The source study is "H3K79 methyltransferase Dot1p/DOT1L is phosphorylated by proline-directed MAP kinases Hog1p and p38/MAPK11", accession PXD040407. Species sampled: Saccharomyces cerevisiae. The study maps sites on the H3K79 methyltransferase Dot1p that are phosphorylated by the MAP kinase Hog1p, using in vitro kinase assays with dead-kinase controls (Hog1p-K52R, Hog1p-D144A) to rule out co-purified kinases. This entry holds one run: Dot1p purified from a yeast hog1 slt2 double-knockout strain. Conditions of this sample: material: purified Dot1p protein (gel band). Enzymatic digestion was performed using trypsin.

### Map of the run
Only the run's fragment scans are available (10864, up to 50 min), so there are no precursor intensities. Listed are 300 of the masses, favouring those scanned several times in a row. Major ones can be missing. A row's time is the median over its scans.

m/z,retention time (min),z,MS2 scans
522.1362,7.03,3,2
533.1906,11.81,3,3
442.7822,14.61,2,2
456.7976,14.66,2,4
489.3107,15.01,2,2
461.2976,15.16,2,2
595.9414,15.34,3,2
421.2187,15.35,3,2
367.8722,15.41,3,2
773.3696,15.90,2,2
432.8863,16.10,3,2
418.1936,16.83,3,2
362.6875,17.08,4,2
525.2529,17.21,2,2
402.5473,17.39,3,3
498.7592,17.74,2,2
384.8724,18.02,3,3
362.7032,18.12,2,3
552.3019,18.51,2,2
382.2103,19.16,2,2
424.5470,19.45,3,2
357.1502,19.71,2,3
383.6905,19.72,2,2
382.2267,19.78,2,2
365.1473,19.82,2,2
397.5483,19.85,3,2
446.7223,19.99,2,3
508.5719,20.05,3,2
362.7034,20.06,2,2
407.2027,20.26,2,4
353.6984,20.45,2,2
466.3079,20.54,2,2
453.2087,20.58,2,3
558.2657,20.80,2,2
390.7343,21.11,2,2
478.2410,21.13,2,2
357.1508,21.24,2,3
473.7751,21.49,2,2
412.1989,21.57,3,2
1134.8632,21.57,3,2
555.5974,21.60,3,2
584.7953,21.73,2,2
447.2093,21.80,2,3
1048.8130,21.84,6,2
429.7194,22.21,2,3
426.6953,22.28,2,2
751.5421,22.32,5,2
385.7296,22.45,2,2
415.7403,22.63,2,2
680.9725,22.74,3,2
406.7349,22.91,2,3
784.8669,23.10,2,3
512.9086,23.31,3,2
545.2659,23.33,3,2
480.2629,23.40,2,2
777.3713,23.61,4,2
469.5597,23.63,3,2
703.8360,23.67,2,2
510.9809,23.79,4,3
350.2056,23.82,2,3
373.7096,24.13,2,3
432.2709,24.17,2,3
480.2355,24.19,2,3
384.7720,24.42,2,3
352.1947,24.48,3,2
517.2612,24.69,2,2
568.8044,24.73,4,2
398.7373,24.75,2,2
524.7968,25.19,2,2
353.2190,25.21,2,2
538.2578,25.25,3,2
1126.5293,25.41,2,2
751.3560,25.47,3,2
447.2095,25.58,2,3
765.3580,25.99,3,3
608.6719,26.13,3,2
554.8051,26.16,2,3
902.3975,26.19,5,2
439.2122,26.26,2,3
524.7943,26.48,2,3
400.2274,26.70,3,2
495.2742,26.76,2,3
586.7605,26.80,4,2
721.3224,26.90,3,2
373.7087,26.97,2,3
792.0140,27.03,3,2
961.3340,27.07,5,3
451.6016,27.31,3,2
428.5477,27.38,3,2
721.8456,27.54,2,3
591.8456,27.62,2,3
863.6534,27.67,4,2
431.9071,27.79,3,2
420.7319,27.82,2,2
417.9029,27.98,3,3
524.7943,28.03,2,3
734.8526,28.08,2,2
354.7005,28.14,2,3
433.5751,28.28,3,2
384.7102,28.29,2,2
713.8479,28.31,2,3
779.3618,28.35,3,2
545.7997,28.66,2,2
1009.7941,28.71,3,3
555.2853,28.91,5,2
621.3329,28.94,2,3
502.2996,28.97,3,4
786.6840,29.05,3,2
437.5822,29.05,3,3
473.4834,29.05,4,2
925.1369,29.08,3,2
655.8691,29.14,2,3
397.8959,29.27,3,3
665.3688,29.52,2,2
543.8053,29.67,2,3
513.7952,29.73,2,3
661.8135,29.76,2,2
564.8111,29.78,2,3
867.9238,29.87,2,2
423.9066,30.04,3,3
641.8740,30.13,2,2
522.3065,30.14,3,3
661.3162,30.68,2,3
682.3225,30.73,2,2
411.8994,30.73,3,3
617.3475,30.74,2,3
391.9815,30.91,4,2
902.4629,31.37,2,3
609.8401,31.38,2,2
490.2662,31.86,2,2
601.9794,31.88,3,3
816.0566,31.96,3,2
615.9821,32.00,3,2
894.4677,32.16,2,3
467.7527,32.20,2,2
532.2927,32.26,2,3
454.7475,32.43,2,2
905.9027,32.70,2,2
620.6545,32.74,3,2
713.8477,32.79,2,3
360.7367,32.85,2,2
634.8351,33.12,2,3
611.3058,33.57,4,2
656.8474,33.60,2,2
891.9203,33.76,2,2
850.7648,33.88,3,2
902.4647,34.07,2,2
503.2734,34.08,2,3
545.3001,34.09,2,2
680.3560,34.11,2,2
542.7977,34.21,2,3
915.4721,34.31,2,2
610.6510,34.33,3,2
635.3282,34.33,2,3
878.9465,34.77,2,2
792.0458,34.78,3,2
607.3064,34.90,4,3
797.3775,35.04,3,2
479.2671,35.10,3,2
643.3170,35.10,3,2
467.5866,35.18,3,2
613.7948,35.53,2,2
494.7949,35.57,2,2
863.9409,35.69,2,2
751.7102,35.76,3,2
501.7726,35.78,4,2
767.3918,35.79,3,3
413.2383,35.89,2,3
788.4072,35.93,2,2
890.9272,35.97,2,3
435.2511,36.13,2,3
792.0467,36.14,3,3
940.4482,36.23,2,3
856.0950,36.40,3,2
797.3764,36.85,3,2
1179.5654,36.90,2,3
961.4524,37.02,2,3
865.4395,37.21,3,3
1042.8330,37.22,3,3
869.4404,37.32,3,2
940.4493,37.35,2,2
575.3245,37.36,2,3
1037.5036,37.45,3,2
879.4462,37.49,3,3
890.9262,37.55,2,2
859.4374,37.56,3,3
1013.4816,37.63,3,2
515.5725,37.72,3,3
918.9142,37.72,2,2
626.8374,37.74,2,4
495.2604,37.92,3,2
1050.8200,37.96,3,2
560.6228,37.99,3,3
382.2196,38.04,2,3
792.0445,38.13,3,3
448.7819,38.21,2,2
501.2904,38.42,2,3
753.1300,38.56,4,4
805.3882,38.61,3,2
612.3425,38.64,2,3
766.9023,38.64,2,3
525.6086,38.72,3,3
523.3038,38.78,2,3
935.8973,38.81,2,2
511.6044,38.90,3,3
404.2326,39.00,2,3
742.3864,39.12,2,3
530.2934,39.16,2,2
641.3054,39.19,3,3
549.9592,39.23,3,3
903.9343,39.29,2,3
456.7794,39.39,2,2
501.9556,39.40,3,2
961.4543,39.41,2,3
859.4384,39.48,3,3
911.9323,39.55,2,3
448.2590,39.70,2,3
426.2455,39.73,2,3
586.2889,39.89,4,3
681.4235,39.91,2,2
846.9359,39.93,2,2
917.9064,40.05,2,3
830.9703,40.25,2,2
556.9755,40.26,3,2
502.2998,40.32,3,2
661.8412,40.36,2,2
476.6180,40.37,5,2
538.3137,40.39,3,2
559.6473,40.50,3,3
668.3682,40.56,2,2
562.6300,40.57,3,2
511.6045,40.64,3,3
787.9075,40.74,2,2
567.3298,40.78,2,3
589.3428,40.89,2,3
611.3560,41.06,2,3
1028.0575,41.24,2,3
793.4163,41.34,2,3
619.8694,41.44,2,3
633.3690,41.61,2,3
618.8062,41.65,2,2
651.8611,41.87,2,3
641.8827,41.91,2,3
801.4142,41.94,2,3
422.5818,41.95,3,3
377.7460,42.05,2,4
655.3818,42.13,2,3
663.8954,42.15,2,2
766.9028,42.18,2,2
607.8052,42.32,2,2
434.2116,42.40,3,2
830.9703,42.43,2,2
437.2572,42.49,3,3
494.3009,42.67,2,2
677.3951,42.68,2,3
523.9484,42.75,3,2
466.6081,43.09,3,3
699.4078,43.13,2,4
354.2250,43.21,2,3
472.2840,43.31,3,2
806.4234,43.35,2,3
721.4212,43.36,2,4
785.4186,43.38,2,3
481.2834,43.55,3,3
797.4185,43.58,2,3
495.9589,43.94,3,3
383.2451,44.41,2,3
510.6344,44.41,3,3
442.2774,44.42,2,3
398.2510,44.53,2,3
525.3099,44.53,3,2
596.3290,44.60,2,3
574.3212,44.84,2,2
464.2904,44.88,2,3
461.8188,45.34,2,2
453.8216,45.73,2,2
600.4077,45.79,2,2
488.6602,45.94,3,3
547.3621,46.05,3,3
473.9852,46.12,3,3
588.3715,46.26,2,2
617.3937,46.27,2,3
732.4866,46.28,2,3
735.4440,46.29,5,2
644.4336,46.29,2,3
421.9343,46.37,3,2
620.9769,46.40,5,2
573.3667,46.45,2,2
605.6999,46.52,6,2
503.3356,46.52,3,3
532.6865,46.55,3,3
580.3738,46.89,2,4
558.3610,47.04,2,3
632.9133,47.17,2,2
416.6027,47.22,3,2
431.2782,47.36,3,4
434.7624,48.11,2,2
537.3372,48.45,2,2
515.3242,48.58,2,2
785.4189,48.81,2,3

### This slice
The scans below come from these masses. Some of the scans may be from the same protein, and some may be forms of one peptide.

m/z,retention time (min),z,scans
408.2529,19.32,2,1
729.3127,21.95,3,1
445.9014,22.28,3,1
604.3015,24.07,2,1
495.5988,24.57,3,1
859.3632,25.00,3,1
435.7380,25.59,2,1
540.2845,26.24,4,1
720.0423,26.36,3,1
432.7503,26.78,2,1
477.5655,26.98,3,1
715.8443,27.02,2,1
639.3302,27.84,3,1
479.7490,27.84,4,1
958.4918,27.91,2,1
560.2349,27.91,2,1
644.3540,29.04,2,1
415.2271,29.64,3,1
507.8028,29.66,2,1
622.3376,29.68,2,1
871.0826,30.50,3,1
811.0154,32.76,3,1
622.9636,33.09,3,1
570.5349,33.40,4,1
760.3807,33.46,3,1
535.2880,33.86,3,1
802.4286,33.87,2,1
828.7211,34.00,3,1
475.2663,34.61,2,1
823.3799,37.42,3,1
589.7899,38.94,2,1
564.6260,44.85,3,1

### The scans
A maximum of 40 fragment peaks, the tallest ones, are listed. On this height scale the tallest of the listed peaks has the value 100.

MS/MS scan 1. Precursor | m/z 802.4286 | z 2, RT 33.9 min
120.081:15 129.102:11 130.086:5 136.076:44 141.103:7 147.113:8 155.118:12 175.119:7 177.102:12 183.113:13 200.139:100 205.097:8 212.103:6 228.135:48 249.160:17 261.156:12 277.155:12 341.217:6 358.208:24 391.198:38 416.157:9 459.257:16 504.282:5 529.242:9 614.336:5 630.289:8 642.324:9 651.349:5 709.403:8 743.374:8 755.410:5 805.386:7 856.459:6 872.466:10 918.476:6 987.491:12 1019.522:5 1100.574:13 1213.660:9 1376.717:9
Interpreted peaks:
ion	m/z
y1-H2O	129.102
y1-NH3	130.086
Y immonium	136.076
y1	147.113
a2	200.139
int. PN	212.103
b2	228.135
int. IY-CO	249.160
y2	261.156
int. IY	277.155
y3	358.208
b3	391.198
int. DYH	416.157
y4	459.257
b4	504.282
int. IDYH	529.242
y6	709.403
y7	872.466
y8	987.491
y9	1100.574
y10	1213.660
y11	1376.717
First choice: NIYLIDYHLTPNK, high

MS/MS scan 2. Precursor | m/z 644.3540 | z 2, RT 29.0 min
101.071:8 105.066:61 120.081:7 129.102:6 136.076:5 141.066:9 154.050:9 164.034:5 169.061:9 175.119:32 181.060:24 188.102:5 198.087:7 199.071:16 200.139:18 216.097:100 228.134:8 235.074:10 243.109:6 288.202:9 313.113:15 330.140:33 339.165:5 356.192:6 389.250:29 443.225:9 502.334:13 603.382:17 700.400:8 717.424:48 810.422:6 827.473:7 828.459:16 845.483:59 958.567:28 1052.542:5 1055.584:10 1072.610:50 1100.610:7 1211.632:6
Interpreted peaks:
ion	m/z
Q immonium	101.071
y1	175.119
a2	188.102
b2-H2O	198.087
b2-NH3	199.071
int. NL-CO	200.139
b2	216.097
int. NL	228.134
int. QN	243.109
y2	288.202
b3-NH3	313.113
b3	330.140
int. QNL	356.192
y3	389.250
b4	443.225
y4	502.334
y5	603.382
y6-NH3	700.400
y6	717.424
y7-H2O	827.473
y7-NH3	828.459
y7	845.483
y8	958.567
y9-NH3	1055.584
y9	1072.610
First choice: SQNLQNTITLR, high

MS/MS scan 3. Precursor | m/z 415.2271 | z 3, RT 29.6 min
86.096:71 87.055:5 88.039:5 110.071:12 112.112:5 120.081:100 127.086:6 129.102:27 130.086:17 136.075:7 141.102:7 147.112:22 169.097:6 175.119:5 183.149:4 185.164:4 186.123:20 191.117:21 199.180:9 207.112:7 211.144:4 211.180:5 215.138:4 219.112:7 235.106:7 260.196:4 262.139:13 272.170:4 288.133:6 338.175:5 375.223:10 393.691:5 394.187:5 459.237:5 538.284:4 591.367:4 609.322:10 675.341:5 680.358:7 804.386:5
Interpreted peaks:
ion	m/z
L/I immonium	86.096
a1	87.055
D immonium	88.039
H immonium	110.071
y1-H2O	129.102
y1-NH3	130.086
Y immonium	136.075
y1	147.112
a2	186.123
y2	260.196
y5++	338.175
y6-H2O++	393.691
y6-NH3++	394.187
y7++	459.237
y4	538.284
y5	675.341
y6	804.386
First choice: NVLLEHDYLK, high

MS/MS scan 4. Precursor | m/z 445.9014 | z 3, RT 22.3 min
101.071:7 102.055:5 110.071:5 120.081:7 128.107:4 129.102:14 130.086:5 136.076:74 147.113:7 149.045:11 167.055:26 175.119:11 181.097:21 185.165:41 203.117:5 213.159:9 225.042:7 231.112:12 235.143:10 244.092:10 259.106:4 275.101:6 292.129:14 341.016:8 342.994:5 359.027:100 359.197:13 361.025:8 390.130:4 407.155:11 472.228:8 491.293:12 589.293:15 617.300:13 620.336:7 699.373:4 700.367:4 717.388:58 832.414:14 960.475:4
Interpreted peaks:
ion	m/z
Q immonium	101.071
E immonium	102.055
y1-H2O	129.102
y1-NH3	130.086
Y immonium	136.076
y1	147.113
a2	185.165
b2	213.159
int. QD	244.092
int. YQ	292.129
y6++	359.197
int. YQD	407.155
y8-NH3++	472.228
y4	491.293
y5	620.336
y6-H2O	699.373
y6-NH3	700.367
y6	717.388
y7	832.414
y8	960.475
First choice: IVYQDPETSRK, high

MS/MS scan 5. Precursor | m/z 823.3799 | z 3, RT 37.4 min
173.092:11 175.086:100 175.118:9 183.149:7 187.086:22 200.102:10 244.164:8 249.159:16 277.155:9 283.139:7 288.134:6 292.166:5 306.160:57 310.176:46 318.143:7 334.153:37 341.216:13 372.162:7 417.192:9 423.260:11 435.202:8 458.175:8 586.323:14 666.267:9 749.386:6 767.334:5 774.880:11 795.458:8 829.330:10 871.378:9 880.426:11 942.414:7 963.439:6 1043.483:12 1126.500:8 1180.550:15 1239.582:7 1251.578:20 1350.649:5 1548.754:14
Interpreted peaks:
ion	m/z
int. TA	173.092
int. AQ	200.102
int. YI-CO	249.159
int. YI	277.155
int. WT	288.134
y2-H2O	292.166
a2	306.160
y2	310.176
b2	334.153
b3-H2O	417.192
y3	423.260
b3	435.202
int. YMY	458.175
y4	586.323
y5	749.386
y12++	774.880
y6	880.426
y7	1043.483
y8	1180.550
y9	1251.578
y10	1350.649
y12	1548.754
First choice: FWTAQGDNPTVAHYMYYIYK, high

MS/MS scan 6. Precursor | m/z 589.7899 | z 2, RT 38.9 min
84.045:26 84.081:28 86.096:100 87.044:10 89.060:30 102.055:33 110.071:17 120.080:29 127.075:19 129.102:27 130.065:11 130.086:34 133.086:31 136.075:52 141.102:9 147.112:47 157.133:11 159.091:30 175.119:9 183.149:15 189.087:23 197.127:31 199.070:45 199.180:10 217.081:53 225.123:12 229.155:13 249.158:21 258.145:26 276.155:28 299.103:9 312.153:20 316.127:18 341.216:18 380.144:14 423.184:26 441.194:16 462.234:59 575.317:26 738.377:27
Interpreted peaks:
ion	m/z
a1	84.045
K-NH3 immonium	84.081
L/I immonium	86.096
E immonium	102.055
y1-H2O	129.102
y1-NH3	130.086
Y immonium	136.075
y1	147.112
W immonium	159.091
int. SE-CO	189.087
a2	197.127
int. SE-H2O	199.070
int. SE	217.081
b2	225.123
y2-H2O	258.145
y2	276.155
b3	312.153
int. WE	316.127
int. SEY	380.144
b4-H2O	423.184
b4	441.194
y3	462.234
y4	575.317
y5	738.377
First choice: [Gln->pyro-Glu]-QLSEYIWEK, high

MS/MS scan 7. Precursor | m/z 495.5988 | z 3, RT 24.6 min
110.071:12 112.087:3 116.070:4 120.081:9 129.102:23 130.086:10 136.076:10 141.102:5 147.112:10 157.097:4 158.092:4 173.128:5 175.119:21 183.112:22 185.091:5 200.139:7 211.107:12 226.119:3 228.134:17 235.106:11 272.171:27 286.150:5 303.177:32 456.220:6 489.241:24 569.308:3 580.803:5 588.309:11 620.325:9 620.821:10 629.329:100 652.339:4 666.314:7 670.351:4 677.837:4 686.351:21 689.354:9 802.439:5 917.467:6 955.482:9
Interpreted peaks:
ion	m/z
R-NH3 immonium	112.087
int. VG-CO	129.102
int. VG	157.097
y1-NH3	158.092
y1	175.119
int. PS	185.091
a2	200.139
b2-NH3	211.107
b2	228.134
y2-NH3	286.150
y2	303.177
int. PSRD	456.220
y4	489.241
y10++	580.803
y5	588.309
y11-H2O++	620.325
y11-NH3++	620.821
y11++	629.329
b6-NH3	666.314
int. PSRDIT	670.351
y12-NH3++	677.837
y12++	686.351
y6	689.354
y7	802.439
y8	917.467
First choice: INPSRDITVGEQR, high

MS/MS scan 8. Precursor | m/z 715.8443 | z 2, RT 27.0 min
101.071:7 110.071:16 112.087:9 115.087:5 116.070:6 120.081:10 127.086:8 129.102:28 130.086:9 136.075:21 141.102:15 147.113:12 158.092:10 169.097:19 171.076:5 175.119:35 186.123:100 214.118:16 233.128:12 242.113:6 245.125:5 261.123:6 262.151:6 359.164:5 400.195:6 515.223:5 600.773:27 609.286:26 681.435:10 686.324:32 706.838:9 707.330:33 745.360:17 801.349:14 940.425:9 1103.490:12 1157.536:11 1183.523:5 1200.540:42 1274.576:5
Interpreted peaks:
ion	m/z
R-NH3 immonium	112.087
F immonium	120.081
Y immonium	136.075
y1-NH3	158.092
y1	175.119
a2	186.123
b2	214.118
int. PY-CO	233.128
y2-NH3	245.125
int. PY	261.123
y2	262.151
y3-NH3	359.164
y9-NH3++	600.773
y9++	609.286
y5	686.324
p-H2O++	706.838
p-NH3++	707.330
b6	745.360
y6	801.349
y7-NH3	940.425
y8-NH3	1103.490
y9-NH3	1200.540
First choice: NVPYRDFYNSR, high

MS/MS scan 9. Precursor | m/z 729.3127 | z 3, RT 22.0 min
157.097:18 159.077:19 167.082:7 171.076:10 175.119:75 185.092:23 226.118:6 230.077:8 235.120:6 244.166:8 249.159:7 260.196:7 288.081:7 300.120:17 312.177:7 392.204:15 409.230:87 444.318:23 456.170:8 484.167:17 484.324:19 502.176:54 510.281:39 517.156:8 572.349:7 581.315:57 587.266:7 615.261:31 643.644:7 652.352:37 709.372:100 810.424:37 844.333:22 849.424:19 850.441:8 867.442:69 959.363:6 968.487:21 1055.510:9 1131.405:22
Interpreted peaks:
ion	m/z
a2	157.097
int. TG	159.077
b2-H2O	167.082
y1	175.119
b2	185.092
int. ND	230.077
int. PH	235.120
int. DDG	288.081
b3	300.120
y2	312.177
y3-NH3	392.204
y3	409.230
b5-H2O	484.167
b5	502.176
y4	510.281
y5	581.315
a6	587.266
b6	615.261
y6	652.352
y7	709.372
y8	810.424
b8	844.333
y9-H2O	849.424
y9	867.442
b9	959.363
y10	968.487
b11	1131.405
First choice: PSDSDLNDDGDSTGTGAATPHR, high

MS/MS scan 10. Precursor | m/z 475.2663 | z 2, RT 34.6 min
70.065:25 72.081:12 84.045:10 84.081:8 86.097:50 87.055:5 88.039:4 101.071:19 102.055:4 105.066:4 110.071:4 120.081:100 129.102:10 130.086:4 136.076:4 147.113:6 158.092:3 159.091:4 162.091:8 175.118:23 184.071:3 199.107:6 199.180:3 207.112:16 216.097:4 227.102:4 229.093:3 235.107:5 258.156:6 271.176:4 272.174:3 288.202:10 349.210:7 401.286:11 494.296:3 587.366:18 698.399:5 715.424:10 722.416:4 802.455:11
Interpreted peaks:
ion	m/z
Q-NH3 immonium	84.045
L/I immonium	86.097
Q immonium	101.071
F immonium	120.081
y1-NH3	158.092
W immonium	159.091
y1	175.118
a2	207.112
int. SQ	216.097
b2	235.107
y2-NH3	271.176
y2	288.202
y3	401.286
y4	587.366
y5-NH3	698.399
y5	715.424
y6	802.455
First choice: FSQWLLR, high

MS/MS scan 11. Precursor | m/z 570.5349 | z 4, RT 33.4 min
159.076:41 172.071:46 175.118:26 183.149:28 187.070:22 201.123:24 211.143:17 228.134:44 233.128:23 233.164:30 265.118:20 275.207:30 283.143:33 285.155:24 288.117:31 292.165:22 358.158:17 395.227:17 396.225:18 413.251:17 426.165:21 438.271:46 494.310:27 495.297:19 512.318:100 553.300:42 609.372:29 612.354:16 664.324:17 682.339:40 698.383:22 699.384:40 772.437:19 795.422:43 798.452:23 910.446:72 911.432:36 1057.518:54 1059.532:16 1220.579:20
Interpreted peaks:
ion	m/z
int. TG	159.076
b2	172.071
int. GE	187.070
int. NI	228.134
int. YT	265.118
y2	275.207
b3	285.155
int. TGE	288.117
int. YK	292.165
int. DLE	358.158
b4-NH3	396.225
b4	413.251
int. YFD	426.165
y3	438.271
b5-H2O	494.310
b5-NH3	495.297
b5	512.318
y4	553.300
b6	609.372
y5-H2O	664.324
y5	682.339
b7	772.437
y6	795.422
y7	910.446
y8	1057.518
y9	1220.579
First choice: GNIKVPYTGEYFDLEDYKK, high

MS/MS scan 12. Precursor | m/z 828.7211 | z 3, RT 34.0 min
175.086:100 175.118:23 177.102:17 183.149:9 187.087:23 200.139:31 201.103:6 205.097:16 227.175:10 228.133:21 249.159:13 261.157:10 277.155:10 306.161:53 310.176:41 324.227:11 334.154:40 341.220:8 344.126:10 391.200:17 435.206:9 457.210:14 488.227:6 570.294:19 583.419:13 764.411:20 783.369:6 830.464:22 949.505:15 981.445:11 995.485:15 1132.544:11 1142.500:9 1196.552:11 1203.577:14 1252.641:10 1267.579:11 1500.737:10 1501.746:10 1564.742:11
Against scan 5, this peptide measures about 16.02 Da heavier. Shared peaks include scan 5's b2, b3 and y2. Moved by the same mass: that scan's y8 to 1196.552, y9 to 1267.579.
Interpreted peaks:
ion	m/z
a2	306.161
y2	310.176
b2	334.154
b3	435.206
b4-H2O	488.227
y16-NH3++	981.445
y7-CH4SO	995.485
y8-CH4SO	1132.544
y8	1196.552
y9-CH4SO	1203.577
y9	1267.579
y12	1564.742
First choice: FWTAQGDNPTVAHYM[Oxidation]YYIYK, fairly high

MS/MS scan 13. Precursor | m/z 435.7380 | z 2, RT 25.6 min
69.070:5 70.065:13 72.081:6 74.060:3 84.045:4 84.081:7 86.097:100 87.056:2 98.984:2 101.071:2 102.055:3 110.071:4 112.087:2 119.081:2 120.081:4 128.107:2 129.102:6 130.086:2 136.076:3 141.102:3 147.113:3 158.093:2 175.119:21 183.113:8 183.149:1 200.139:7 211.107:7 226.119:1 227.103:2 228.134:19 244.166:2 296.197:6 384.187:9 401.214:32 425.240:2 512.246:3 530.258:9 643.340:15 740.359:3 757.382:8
Interpreted peaks:
ion	m/z
P immonium	70.065
E-H2O immonium	84.045
L/I immonium	86.097
N immonium	87.056
E immonium	102.055
R-NH3 immonium	112.087
y1-NH3	158.093
y1	175.119
a2	200.139
b2-NH3	211.107
int. EP	227.103
b2	228.134
y3-NH3	384.187
y3	401.214
y4-H2O	512.246
y4	530.258
y5	643.340
y6-NH3	740.359
y6	757.382
First choice: INLEPER, high

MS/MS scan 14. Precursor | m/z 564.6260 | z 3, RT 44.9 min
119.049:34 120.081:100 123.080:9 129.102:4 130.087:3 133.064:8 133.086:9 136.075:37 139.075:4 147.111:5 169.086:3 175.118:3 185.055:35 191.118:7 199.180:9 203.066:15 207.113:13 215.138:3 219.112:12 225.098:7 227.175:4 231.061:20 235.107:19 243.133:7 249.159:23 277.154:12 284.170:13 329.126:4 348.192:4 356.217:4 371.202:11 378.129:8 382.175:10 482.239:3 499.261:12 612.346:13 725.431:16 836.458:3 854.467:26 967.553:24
Interpreted peaks:
ion	m/z
F immonium	120.081
y1-H2O	129.102
y1-NH3	130.087
Y immonium	136.075
y1	147.111
int. FA-CO	191.118
int. II-CO	199.180
a2	203.066
int. AY-CO	207.113
int. IE-CO	215.138
int. FA	219.112
int. SH	225.098
int. II	227.175
b2	231.061
int. AY	235.107
int. IE	243.133
int. YI-CO	249.159
int. YI	277.154
y2	284.170
int. AYI	348.192
int. IIE	356.217
y3	371.202
b3	378.129
int. FAY	382.175
y4-NH3	482.239
y4	499.261
y5	612.346
y6	725.431
y7-H2O	836.458
y7	854.467
y8	967.553
First choice: DDFAYIIELIQSHK, high

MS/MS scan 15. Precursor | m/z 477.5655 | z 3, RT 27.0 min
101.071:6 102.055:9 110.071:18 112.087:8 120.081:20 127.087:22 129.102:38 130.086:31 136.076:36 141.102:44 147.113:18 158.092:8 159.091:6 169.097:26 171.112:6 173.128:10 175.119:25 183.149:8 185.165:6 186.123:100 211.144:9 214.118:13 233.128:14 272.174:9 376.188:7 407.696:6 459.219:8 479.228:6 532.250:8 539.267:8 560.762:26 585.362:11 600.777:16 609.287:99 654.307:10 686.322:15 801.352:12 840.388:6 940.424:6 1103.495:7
Same neutral mass as scan 8, in a different charge state and at about the same time. Shared peaks include that scan's b2, y1, y5, y6 and y9++.
Interpreted peaks:
ion	m/z
R-NH3 immonium	112.087
F immonium	120.081
Y immonium	136.076
y1-NH3	158.092
y1	175.119
a2	186.123
b2	214.118
y3	376.188
y7++	479.228
int. PYRD	532.250
y8++	560.762
y9-NH3++	600.777
y9++	609.287
y5	686.322
y6	801.352
y7-NH3	940.424
y8-NH3	1103.495
First choice: NVPYRDFYNSR, high

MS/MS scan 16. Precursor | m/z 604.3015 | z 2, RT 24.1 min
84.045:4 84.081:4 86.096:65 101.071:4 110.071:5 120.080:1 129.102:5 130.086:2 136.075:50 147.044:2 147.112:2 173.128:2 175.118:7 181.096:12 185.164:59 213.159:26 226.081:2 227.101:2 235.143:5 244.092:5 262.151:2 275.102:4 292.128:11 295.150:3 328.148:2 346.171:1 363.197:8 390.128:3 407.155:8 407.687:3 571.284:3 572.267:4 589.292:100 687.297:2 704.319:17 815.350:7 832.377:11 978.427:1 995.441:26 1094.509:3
Against scan 4, the neutral mass is about 128.09 Da lighter. The peaks in common include that scan's b2. Moved by the same mass, divided by the ion's charge: that scan's y4 to 363.197 (y3 here), y6 to 589.292 (y5 here), y6++ to 295.150 (y5++ here), y7 to 704.319 (y6 here), y8 to 832.377 (y7 here).
Interpreted peaks:
ion	m/z
E-H2O immonium	84.045
L/I immonium	86.096
Q immonium	101.071
Y immonium	136.075
y1	175.118
a2	185.164
b2	213.159
int. PE	227.101
int. QD	244.092
y2	262.151
int. YQ	292.128
y5++	295.150
int. PET	328.148
y3-NH3	346.171
y3	363.197
int. YQD	407.155
y7-H2O++	407.687
y5-H2O	571.284
y5-NH3	572.267
y5	589.292
y6-NH3	687.297
y6	704.319
y7-NH3	815.350
y7	832.377
y8	995.441
y9	1094.509
First choice: IVYQDPETSR, high

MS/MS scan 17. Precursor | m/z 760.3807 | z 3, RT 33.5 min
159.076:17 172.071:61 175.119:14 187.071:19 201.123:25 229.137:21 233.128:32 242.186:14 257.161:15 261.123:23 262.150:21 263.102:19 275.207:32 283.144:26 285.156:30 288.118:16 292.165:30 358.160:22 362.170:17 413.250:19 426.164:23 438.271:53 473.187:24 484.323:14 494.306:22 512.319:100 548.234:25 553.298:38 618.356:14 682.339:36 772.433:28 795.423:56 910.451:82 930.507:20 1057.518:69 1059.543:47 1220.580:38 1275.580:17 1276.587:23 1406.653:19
The same neutral mass as scan 11, at another charge and at about the same time. The peaks in common include that scan's y2, y3, y4, y5, y6, y7, y8 and y9.
Interpreted peaks:
ion	m/z
int. TG	159.076
b2	172.071
int. GE	187.071
int. PY-CO	233.128
int. IK	242.186
a3	257.161
int. PY	261.123
int. FD	263.102
y2	275.207
b3	285.156
int. TGE	288.118
int. YK	292.165
int. DLE	358.160
int. PYT	362.170
b4	413.250
int. YFD	426.164
y3	438.271
int. DLED	473.187
a5	484.323
b5-H2O	494.306
b5	512.319
int. PYTGE	548.234
y4	553.298
y5	682.339
b7	772.433
y6	795.423
y7	910.451
b9	930.507
y8	1057.518
b10	1059.543
y9	1220.580
y11	1406.653
First choice: GNIKVPYTGEYFDLEDYKK, high

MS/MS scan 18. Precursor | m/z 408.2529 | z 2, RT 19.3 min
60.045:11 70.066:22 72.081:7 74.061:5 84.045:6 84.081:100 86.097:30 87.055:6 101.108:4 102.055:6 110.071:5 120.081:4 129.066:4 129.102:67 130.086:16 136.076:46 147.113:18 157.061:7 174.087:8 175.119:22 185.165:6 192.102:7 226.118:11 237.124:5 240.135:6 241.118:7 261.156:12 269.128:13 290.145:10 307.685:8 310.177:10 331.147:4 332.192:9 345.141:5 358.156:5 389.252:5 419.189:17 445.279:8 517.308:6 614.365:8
Interpreted peaks:
ion	m/z
E-H2O immonium	84.045
K-NH3 immonium	84.081
L/I immonium	86.097
N immonium	87.055
a1	101.108
E immonium	102.055
y1-H2O	129.102
y1-NH3	130.086
y1	147.113
b2-H2O	240.135
b2-NH3	241.118
y2	261.156
y3	332.192
y4	445.279
First choice: KEILANK, high

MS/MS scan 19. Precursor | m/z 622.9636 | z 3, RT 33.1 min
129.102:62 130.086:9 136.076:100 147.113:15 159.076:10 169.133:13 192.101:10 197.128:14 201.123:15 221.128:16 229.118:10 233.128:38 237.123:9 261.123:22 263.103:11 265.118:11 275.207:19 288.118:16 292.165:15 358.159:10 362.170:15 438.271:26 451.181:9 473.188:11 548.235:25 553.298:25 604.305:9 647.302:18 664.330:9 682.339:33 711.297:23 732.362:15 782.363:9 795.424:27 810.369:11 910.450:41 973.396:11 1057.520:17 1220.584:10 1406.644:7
Relative to scan 11, the neutral mass is about 412.24 Da lighter. The peaks in common include that scan's y2, y3, y4, y5, y6, y7, y8 and y9. Moved by the same mass: scan 11's b6 to 197.128 (b2 here).
Interpreted peaks:
ion	m/z
y1-H2O	129.102
y1-NH3	130.086
Y immonium	136.076
y1	147.113
int. TG	159.076
a2	169.133
b2	197.128
int. DL-CO	201.123
int. DL	229.118
int. PY-CO	233.128
int. YT-CO	237.123
int. PY	261.123
int. FD	263.103
int. YT	265.118
y2	275.207
int. TGE	288.118
int. YK	292.165
int. DLE	358.159
int. PYT	362.170
y3	438.271
int. YTGE	451.181
int. DLED	473.188
int. PYTGE	548.235
y4	553.298
b6	647.302
y5-H2O	664.330
y5	682.339
int. PYTGEY	711.297
y6	795.424
b7	810.369
y7	910.450
y8	1057.520
y9	1220.584
y11	1406.644
First choice: VPYTGEYFDLEDYKK, high

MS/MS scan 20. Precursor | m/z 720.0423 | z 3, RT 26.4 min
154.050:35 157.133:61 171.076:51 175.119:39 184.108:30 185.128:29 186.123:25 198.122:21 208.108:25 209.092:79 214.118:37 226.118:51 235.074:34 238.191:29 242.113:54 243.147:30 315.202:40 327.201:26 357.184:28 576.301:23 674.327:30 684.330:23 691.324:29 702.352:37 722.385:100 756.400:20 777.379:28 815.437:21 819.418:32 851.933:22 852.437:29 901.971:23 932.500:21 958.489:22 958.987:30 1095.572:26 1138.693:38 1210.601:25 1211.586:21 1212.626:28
Interpreted peaks:
ion	m/z
b2-NH3	226.118
b2	243.147
int. NVL	327.201
b3	357.184
y5	576.301
y11++	674.327
y6	691.324
y7	819.418
y14++	851.933
y14++ iso1	852.437
y8	932.500
y16++	958.489
y16++ iso1	958.987
y9	1095.572
y10	1210.601
First choice: NKNVLLEHDYLKDQETAK, high

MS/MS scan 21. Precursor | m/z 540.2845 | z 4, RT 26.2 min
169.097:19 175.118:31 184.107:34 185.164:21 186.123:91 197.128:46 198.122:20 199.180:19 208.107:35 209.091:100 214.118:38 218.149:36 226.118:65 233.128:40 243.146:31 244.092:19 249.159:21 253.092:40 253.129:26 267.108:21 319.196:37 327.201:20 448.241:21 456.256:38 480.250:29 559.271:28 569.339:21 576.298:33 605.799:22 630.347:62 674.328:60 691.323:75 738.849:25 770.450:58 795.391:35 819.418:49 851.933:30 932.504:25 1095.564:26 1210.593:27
Same neutral mass as scan 20, at another charge and at about the same time. Recurring here: scan 20's y5, y6, y7, y8, y9, y10, y11++ and y14++.
Interpreted peaks:
ion	m/z
int. NV-CO	186.123
int. NV	214.118
y2	218.149
b2-NH3	226.118
b2	243.146
int. DQ	244.092
int. HD	253.092
int. EH	267.108
y3	319.196
int. NVL	327.201
y4	448.241
b4	456.256
y5-NH3	559.271
b5	569.339
y5	576.298
y10++	605.799
y11++	674.328
y6	691.323
y12++	738.849
y13++	795.391
y7	819.418
y14++	851.933
y8	932.504
y9	1095.564
y10	1210.593
First choice: NKNVLLEHDYLKDQETAK, high

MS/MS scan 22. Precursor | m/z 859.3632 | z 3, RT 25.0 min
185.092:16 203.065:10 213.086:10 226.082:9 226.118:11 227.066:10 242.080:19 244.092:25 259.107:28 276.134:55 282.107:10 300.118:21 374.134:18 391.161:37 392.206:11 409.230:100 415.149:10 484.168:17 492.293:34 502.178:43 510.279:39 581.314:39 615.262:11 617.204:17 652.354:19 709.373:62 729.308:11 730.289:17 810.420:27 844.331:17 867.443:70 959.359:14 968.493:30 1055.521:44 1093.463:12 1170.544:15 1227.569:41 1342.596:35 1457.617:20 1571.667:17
Against scan 9, the neutral mass is about 390.15 Da heavier. The peaks in common include that scan's y3, y4, y5, y6, y7, y8, y9 and y10.
Interpreted peaks:
ion	m/z
int. PS	185.092
int. SD	203.065
int. DP	213.086
int. QD	244.092
b2-NH3	259.107
b2	276.134
int. DPS-H2O	282.107
int. DPS	300.118
b3-NH3	374.134
b3	391.161
y3-NH3	392.206
y3	409.230
int. PSDSD	502.178
y4	510.279
y5	581.314
int. PSDSDL	615.262
y6	652.354
y7	709.373
y15++	729.308
y8	810.420
y9	867.443
y10	968.493
y11	1055.521
y22++	1093.463
y12	1170.544
y13	1227.569
y14	1342.596
y15	1457.617
y16	1571.667
First choice: FQDPSDSDLNDDGDSTGTGAATPHR, high

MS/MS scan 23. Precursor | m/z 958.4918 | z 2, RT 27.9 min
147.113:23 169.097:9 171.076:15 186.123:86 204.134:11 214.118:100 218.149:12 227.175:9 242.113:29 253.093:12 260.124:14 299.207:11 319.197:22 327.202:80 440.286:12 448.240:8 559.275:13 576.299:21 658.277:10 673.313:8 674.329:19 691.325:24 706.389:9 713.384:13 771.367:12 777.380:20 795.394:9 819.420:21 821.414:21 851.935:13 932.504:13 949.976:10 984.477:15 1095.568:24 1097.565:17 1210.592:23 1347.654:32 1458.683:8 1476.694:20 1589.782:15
Compared with scan 20, this peptide measures about 242.14 Da lighter. Shared peaks include scan 20's y5, y6, y7, y8, y9, y10, y11++ and y14++.
Interpreted peaks:
ion	m/z
y1	147.113
a2	186.123
b2	214.118
y2	218.149
int. LL	227.175
int. HD	253.093
a3	299.207
y3	319.197
b3	327.202
b4	440.286
y4	448.240
y5-NH3	559.275
y5	576.299
y6-H2O	673.313
y11++	674.329
y6	691.325
b6	706.389
y13++	795.394
y7	819.420
b7	821.414
y14++	851.935
y8	932.504
p-NH3++	949.976
b8	984.477
y9	1095.568
b9	1097.565
y10	1210.592
y11	1347.654
y12-H2O	1458.683
y12	1476.694
y13	1589.782
First choice: NVLLEHDYLKDQETAK, high

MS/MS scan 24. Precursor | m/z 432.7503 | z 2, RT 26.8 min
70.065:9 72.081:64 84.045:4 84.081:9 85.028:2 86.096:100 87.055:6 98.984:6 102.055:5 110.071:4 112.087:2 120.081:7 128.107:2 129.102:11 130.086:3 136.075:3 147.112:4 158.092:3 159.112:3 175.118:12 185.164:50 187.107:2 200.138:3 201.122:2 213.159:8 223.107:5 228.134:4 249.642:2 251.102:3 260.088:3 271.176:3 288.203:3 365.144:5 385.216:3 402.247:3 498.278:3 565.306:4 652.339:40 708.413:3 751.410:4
Interpreted peaks:
ion	m/z
V immonium	72.081
L/I immonium	86.096
N immonium	87.055
R-NH3 immonium	112.087
Y immonium	136.075
y1-NH3	158.092
int. VS-CO	159.112
y1	175.118
a2	185.164
int. VS	187.107
int. NI-CO	200.138
b2	213.159
int. SY-CO	223.107
int. NI	228.134
int. SY	251.102
y2-NH3	271.176
y2	288.203
int. SYN	365.144
y3-NH3	385.216
y3	402.247
y4	565.306
y5	652.339
y6	751.410
First choice: LVSYNIR, high

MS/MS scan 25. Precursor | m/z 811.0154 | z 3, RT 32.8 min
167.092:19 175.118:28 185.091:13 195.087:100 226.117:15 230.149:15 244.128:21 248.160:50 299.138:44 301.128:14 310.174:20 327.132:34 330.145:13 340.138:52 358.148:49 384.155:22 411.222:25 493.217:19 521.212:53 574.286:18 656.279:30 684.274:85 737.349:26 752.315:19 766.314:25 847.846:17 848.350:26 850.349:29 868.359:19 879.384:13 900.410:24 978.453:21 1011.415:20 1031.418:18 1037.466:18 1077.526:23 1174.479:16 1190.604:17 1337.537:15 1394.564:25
Interpreted peaks:
ion	m/z
a2	167.092
int. PS	185.091
b2	195.087
y2-H2O	230.149
y2	248.160
int. YY-CO	299.138
int. HY	301.128
int. YY	327.132
b3-H2O	340.138
b3	358.148
int. GYY	384.155
y3	411.222
a4	493.217
b4	521.212
y4	574.286
a5	656.279
b5	684.274
y5	737.349
b12++	766.314
b13++	847.846
b13++ iso1	848.350
b7-H2O	850.349
b7	868.359
y6	900.410
b8	1031.418
y7	1037.466
b11	1394.564
First choice: HGYYYPSYFTDHYYYYTK, high

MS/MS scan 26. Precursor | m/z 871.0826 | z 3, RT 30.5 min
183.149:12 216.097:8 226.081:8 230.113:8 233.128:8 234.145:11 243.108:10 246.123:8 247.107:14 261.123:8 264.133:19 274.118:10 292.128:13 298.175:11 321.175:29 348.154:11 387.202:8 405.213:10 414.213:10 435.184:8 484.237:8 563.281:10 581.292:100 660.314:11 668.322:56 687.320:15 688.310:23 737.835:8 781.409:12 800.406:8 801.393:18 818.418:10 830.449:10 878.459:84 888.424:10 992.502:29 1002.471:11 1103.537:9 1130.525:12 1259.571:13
Interpreted peaks:
ion	m/z
int. NT	216.097
int. TQ	230.113
int. PY-CO	233.128
y2	234.145
int. NQ	243.108
int. PY	261.123
a2	264.133
b2-H2O	274.118
b2	292.128
int. PLS	298.175
y3	321.175
int. SPY	348.154
b3-H2O	387.202
b3	405.213
int. IYH	414.213
int. SPYS	435.184
y4	484.237
y5-H2O	563.281
y5	581.292
y6	668.322
b5-H2O	687.320
b5-NH3	688.310
b12-NH3++	737.835
y7	781.409
b6-H2O	800.406
b6-NH3	801.393
b6	818.418
y8	878.459
b7-NH3	888.424
y9	992.502
b8-NH3	1002.471
y10-NH3	1103.537
b9-NH3	1130.525
b10-NH3	1259.571
First choice: QYIYHLSNQENTQNPLSPYSSK, high

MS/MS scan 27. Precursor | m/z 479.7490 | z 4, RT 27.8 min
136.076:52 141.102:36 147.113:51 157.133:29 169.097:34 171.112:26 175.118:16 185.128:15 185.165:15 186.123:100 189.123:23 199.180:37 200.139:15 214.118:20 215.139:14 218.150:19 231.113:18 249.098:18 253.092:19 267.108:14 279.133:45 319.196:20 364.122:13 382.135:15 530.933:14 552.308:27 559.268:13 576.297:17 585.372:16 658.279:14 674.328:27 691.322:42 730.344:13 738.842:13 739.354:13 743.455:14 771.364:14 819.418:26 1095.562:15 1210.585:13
The same neutral mass as scan 23, at another charge and at about the same time. Shared peaks include scan 23's y2, y3, y5, y6, y7, y9, y10 and y11++.
Interpreted peaks:
ion	m/z
Y immonium	136.076
y1	147.113
a2	186.123
y2-H2O	200.139
b2	214.118
y2	218.150
int. EH-H2O	249.098
int. HD	253.092
int. EH	267.108
y3	319.196
int. EHD-H2O	364.122
int. EHD	382.135
y5-NH3	559.268
y5	576.297
y11++	674.328
y6	691.322
y12++	738.842
y7	819.418
y9	1095.562
y10	1210.585
First choice: NVLLEHDYLKDQETAK, high

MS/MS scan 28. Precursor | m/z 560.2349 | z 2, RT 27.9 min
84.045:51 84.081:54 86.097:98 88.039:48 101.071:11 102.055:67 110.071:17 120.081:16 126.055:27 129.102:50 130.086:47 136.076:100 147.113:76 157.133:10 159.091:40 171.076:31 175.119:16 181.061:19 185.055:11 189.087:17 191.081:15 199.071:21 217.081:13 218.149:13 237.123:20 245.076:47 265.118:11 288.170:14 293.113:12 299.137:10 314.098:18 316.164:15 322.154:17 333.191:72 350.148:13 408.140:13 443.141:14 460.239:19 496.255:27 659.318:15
Interpreted peaks:
ion	m/z
E-H2O immonium	84.045
K-NH3 immonium	84.081
D immonium	88.039
a1	102.055
y1-H2O	129.102
y1-NH3	130.086
Y immonium	136.076
y1	147.113
W immonium	159.091
a2	189.087
b2-H2O	199.071
b2	217.081
int. DE	245.076
int. EY-CO	265.118
int. EY	293.113
b3-H2O	314.098
y2-NH3	316.164
int. YW-CO	322.154
y2	333.191
int. YW	350.148
int. DEY	408.140
b4-H2O	443.141
y3	496.255
y4	659.318
First choice: ESDEYYWK, high

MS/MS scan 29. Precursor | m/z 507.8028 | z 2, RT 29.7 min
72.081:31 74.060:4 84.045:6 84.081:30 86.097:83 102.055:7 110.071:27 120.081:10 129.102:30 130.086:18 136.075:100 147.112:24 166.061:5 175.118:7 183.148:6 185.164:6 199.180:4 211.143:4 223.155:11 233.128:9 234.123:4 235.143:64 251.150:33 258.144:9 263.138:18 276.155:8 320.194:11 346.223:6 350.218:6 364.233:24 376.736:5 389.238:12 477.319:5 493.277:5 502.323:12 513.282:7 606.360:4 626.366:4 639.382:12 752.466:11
Interpreted peaks:
ion	m/z
V immonium	72.081
E-H2O immonium	84.045
K-NH3 immonium	84.081
L/I immonium	86.097
E immonium	102.055
H immonium	110.071
y1-H2O	129.102
y1-NH3	130.086
Y immonium	136.075
y1	147.112
int. IH-CO	223.155
a2	235.143
int. IH	251.150
y2-H2O	258.144
b2	263.138
y2	276.155
y5++	320.194
int. VIH	350.218
int. IHI	364.233
y6++	376.736
y3	389.238
int. IHIL	477.319
int. HILE	493.277
y4	502.323
b4	513.282
b5	626.366
y5	639.382
y6	752.466
First choice: YVIHILEK, high

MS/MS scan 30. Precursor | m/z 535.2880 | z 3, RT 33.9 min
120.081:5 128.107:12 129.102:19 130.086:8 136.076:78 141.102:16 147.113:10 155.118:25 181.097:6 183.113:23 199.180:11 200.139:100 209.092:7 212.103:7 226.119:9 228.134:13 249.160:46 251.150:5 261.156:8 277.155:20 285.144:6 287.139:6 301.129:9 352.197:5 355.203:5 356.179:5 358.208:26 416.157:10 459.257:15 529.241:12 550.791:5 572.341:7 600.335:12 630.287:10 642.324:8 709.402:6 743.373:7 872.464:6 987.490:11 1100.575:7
Same neutral mass as scan 1, in a different charge state and at about the same time. Shared peaks include scan 1's y1, y2, y3, y4, y6, y7, y8 and y9.
Interpreted peaks:
ion	m/z
y1-H2O	129.102
y1-NH3	130.086
Y immonium	136.076
y1	147.113
a2	200.139
int. PN	212.103
b2	228.134
int. IY-CO	249.160
int. HL	251.150
y2	261.156
int. IY	277.155
int. YH	301.129
int. HLT	352.197
y6++	355.203
y3	358.208
int. DYH	416.157
y4	459.257
int. IDYH	529.241
y9++	550.791
y5	572.341
b5-NH3	600.335
y6	709.402
y7	872.464
y8	987.490
y9	1100.575
First choice: NIYLIDYHLTPNK, high

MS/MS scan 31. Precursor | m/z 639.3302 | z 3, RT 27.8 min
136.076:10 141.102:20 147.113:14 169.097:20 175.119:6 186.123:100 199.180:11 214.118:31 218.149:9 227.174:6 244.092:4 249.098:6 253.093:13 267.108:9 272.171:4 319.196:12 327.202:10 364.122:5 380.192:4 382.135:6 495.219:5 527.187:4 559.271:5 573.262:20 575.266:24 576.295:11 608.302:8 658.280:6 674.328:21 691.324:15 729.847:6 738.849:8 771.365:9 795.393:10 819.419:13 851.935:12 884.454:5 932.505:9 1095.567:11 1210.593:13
Same neutral mass as scan 23, at another charge and at about the same time. The peaks in common include scan 23's y6, y7, y8, y9, y10, y11++, y13++ and y14++.
Interpreted peaks:
ion	m/z
Y immonium	136.076
y1	147.113
a2	186.123
int. LL-CO	199.180
b2	214.118
y2	218.149
int. LL	227.174
int. DQ	244.092
int. EH-H2O	249.098
int. HD	253.093
int. EH	267.108
y3	319.196
b3	327.202
int. EHD-H2O	364.122
int. LEH	380.192
int. EHD	382.135
int. LEHD	495.219
y5-NH3	559.271
y5	576.295
y11++	674.328
y6	691.324
y12-H2O++	729.847
y12++	738.849
y13++	795.393
y7	819.419
y14++	851.935
y8	932.505
y9	1095.567
y10	1210.593
First choice: NVLLEHDYLKDQETAK, high

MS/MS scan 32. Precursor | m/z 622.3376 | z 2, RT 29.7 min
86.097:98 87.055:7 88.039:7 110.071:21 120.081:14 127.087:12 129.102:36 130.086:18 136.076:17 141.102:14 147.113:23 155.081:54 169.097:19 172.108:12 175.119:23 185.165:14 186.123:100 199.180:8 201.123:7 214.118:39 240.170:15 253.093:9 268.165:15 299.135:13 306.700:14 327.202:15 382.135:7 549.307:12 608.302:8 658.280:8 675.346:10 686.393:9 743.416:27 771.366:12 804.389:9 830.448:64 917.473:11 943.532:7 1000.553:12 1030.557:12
The same neutral mass as scan 3, in a different charge state and at about the same time. The peaks in common include scan 3's y1, y5 and y6.
Interpreted peaks:
ion	m/z
L/I immonium	86.097
a1	87.055
D immonium	88.039
H immonium	110.071
y1-H2O	129.102
y1-NH3	130.086
Y immonium	136.076
y1	147.113
a2	186.123
b2	214.118
int. HD	253.093
b3	327.202
int. EHD	382.135
y5	675.346
y6	804.389
y7	917.473
y8	1030.557
First choice: NVLLEHDYLK, high

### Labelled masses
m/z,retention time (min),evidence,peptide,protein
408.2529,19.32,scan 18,KEILANK,YJL070C
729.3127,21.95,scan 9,PSDSDLNDDGDSTGTGAATPHR,YJL070C
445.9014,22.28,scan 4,IVYQDPETSRK,YJL070C
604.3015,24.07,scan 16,IVYQDPETSR,YJL070C
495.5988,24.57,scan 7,INPSRDITVGEQR,YJL070C
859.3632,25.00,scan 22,FQDPSDSDLNDDGDSTGTGAATPHR,YJL070C
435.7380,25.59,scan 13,INLEPER,YJL070C
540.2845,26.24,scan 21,NKNVLLEHDYLKDQETAK,YJL070C
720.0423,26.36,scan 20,NKNVLLEHDYLKDQETAK,YJL070C
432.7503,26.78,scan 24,LVSYNIR,YJL070C
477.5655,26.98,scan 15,NVPYRDFYNSR,YJL070C
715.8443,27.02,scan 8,NVPYRDFYNSR,YJL070C
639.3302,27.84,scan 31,NVLLEHDYLKDQETAK,YJL070C
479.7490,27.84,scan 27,NVLLEHDYLKDQETAK,YJL070C
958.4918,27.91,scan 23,NVLLEHDYLKDQETAK,YJL070C
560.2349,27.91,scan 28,ESDEYYWK,YJL070C
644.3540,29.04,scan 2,SQNLQNTITLR,YJL070C
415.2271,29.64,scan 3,NVLLEHDYLK,YJL070C
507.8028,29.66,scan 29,YVIHILEK,YJL070C
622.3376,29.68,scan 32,NVLLEHDYLK,YJL070C
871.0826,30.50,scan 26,QYIYHLSNQENTQNPLSPYSSK,YJL070C
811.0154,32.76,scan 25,HGYYYPSYFTDHYYYYTK,YJL070C
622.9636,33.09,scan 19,VPYTGEYFDLEDYKK,YJL070C
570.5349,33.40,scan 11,GNIKVPYTGEYFDLEDYKK,YJL070C
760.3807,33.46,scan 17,GNIKVPYTGEYFDLEDYKK,YJL070C
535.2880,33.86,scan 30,NIYLIDYHLTPNK,YJL070C
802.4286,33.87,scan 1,NIYLIDYHLTPNK,YJL070C
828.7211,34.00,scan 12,FWTAQGDNPTVAHYM[Oxidation]YYIYK,YJL070C
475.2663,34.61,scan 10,FSQWLLR,YJL070C
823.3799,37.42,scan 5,FWTAQGDNPTVAHYMYYIYK,YJL070C
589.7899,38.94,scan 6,[Gln->pyro-Glu]-QLSEYIWEK,YJL070C
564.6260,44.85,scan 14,DDFAYIIELIQSHK,YJL070C

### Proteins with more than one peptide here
- Scans 1, 2, 3, 4, 5, 6, 7, 8, 9, 10, 11, 12, 13, 14, 15, 16, 17, 18, 19, 20, 21, 22, 23, 24, 25, 26, 27, 28, 29, 30, 31 and 32: 24 peptides of Inactive deaminase YJL070C (YJL070C, P40361). These scans cover residues 174-216, 223-263, 283-296, 322-339, 355-381, 416-428, 465-472, 497-503, 506-512, 581-588, 599-618, 628-638 and 720-750 of its 888 residues.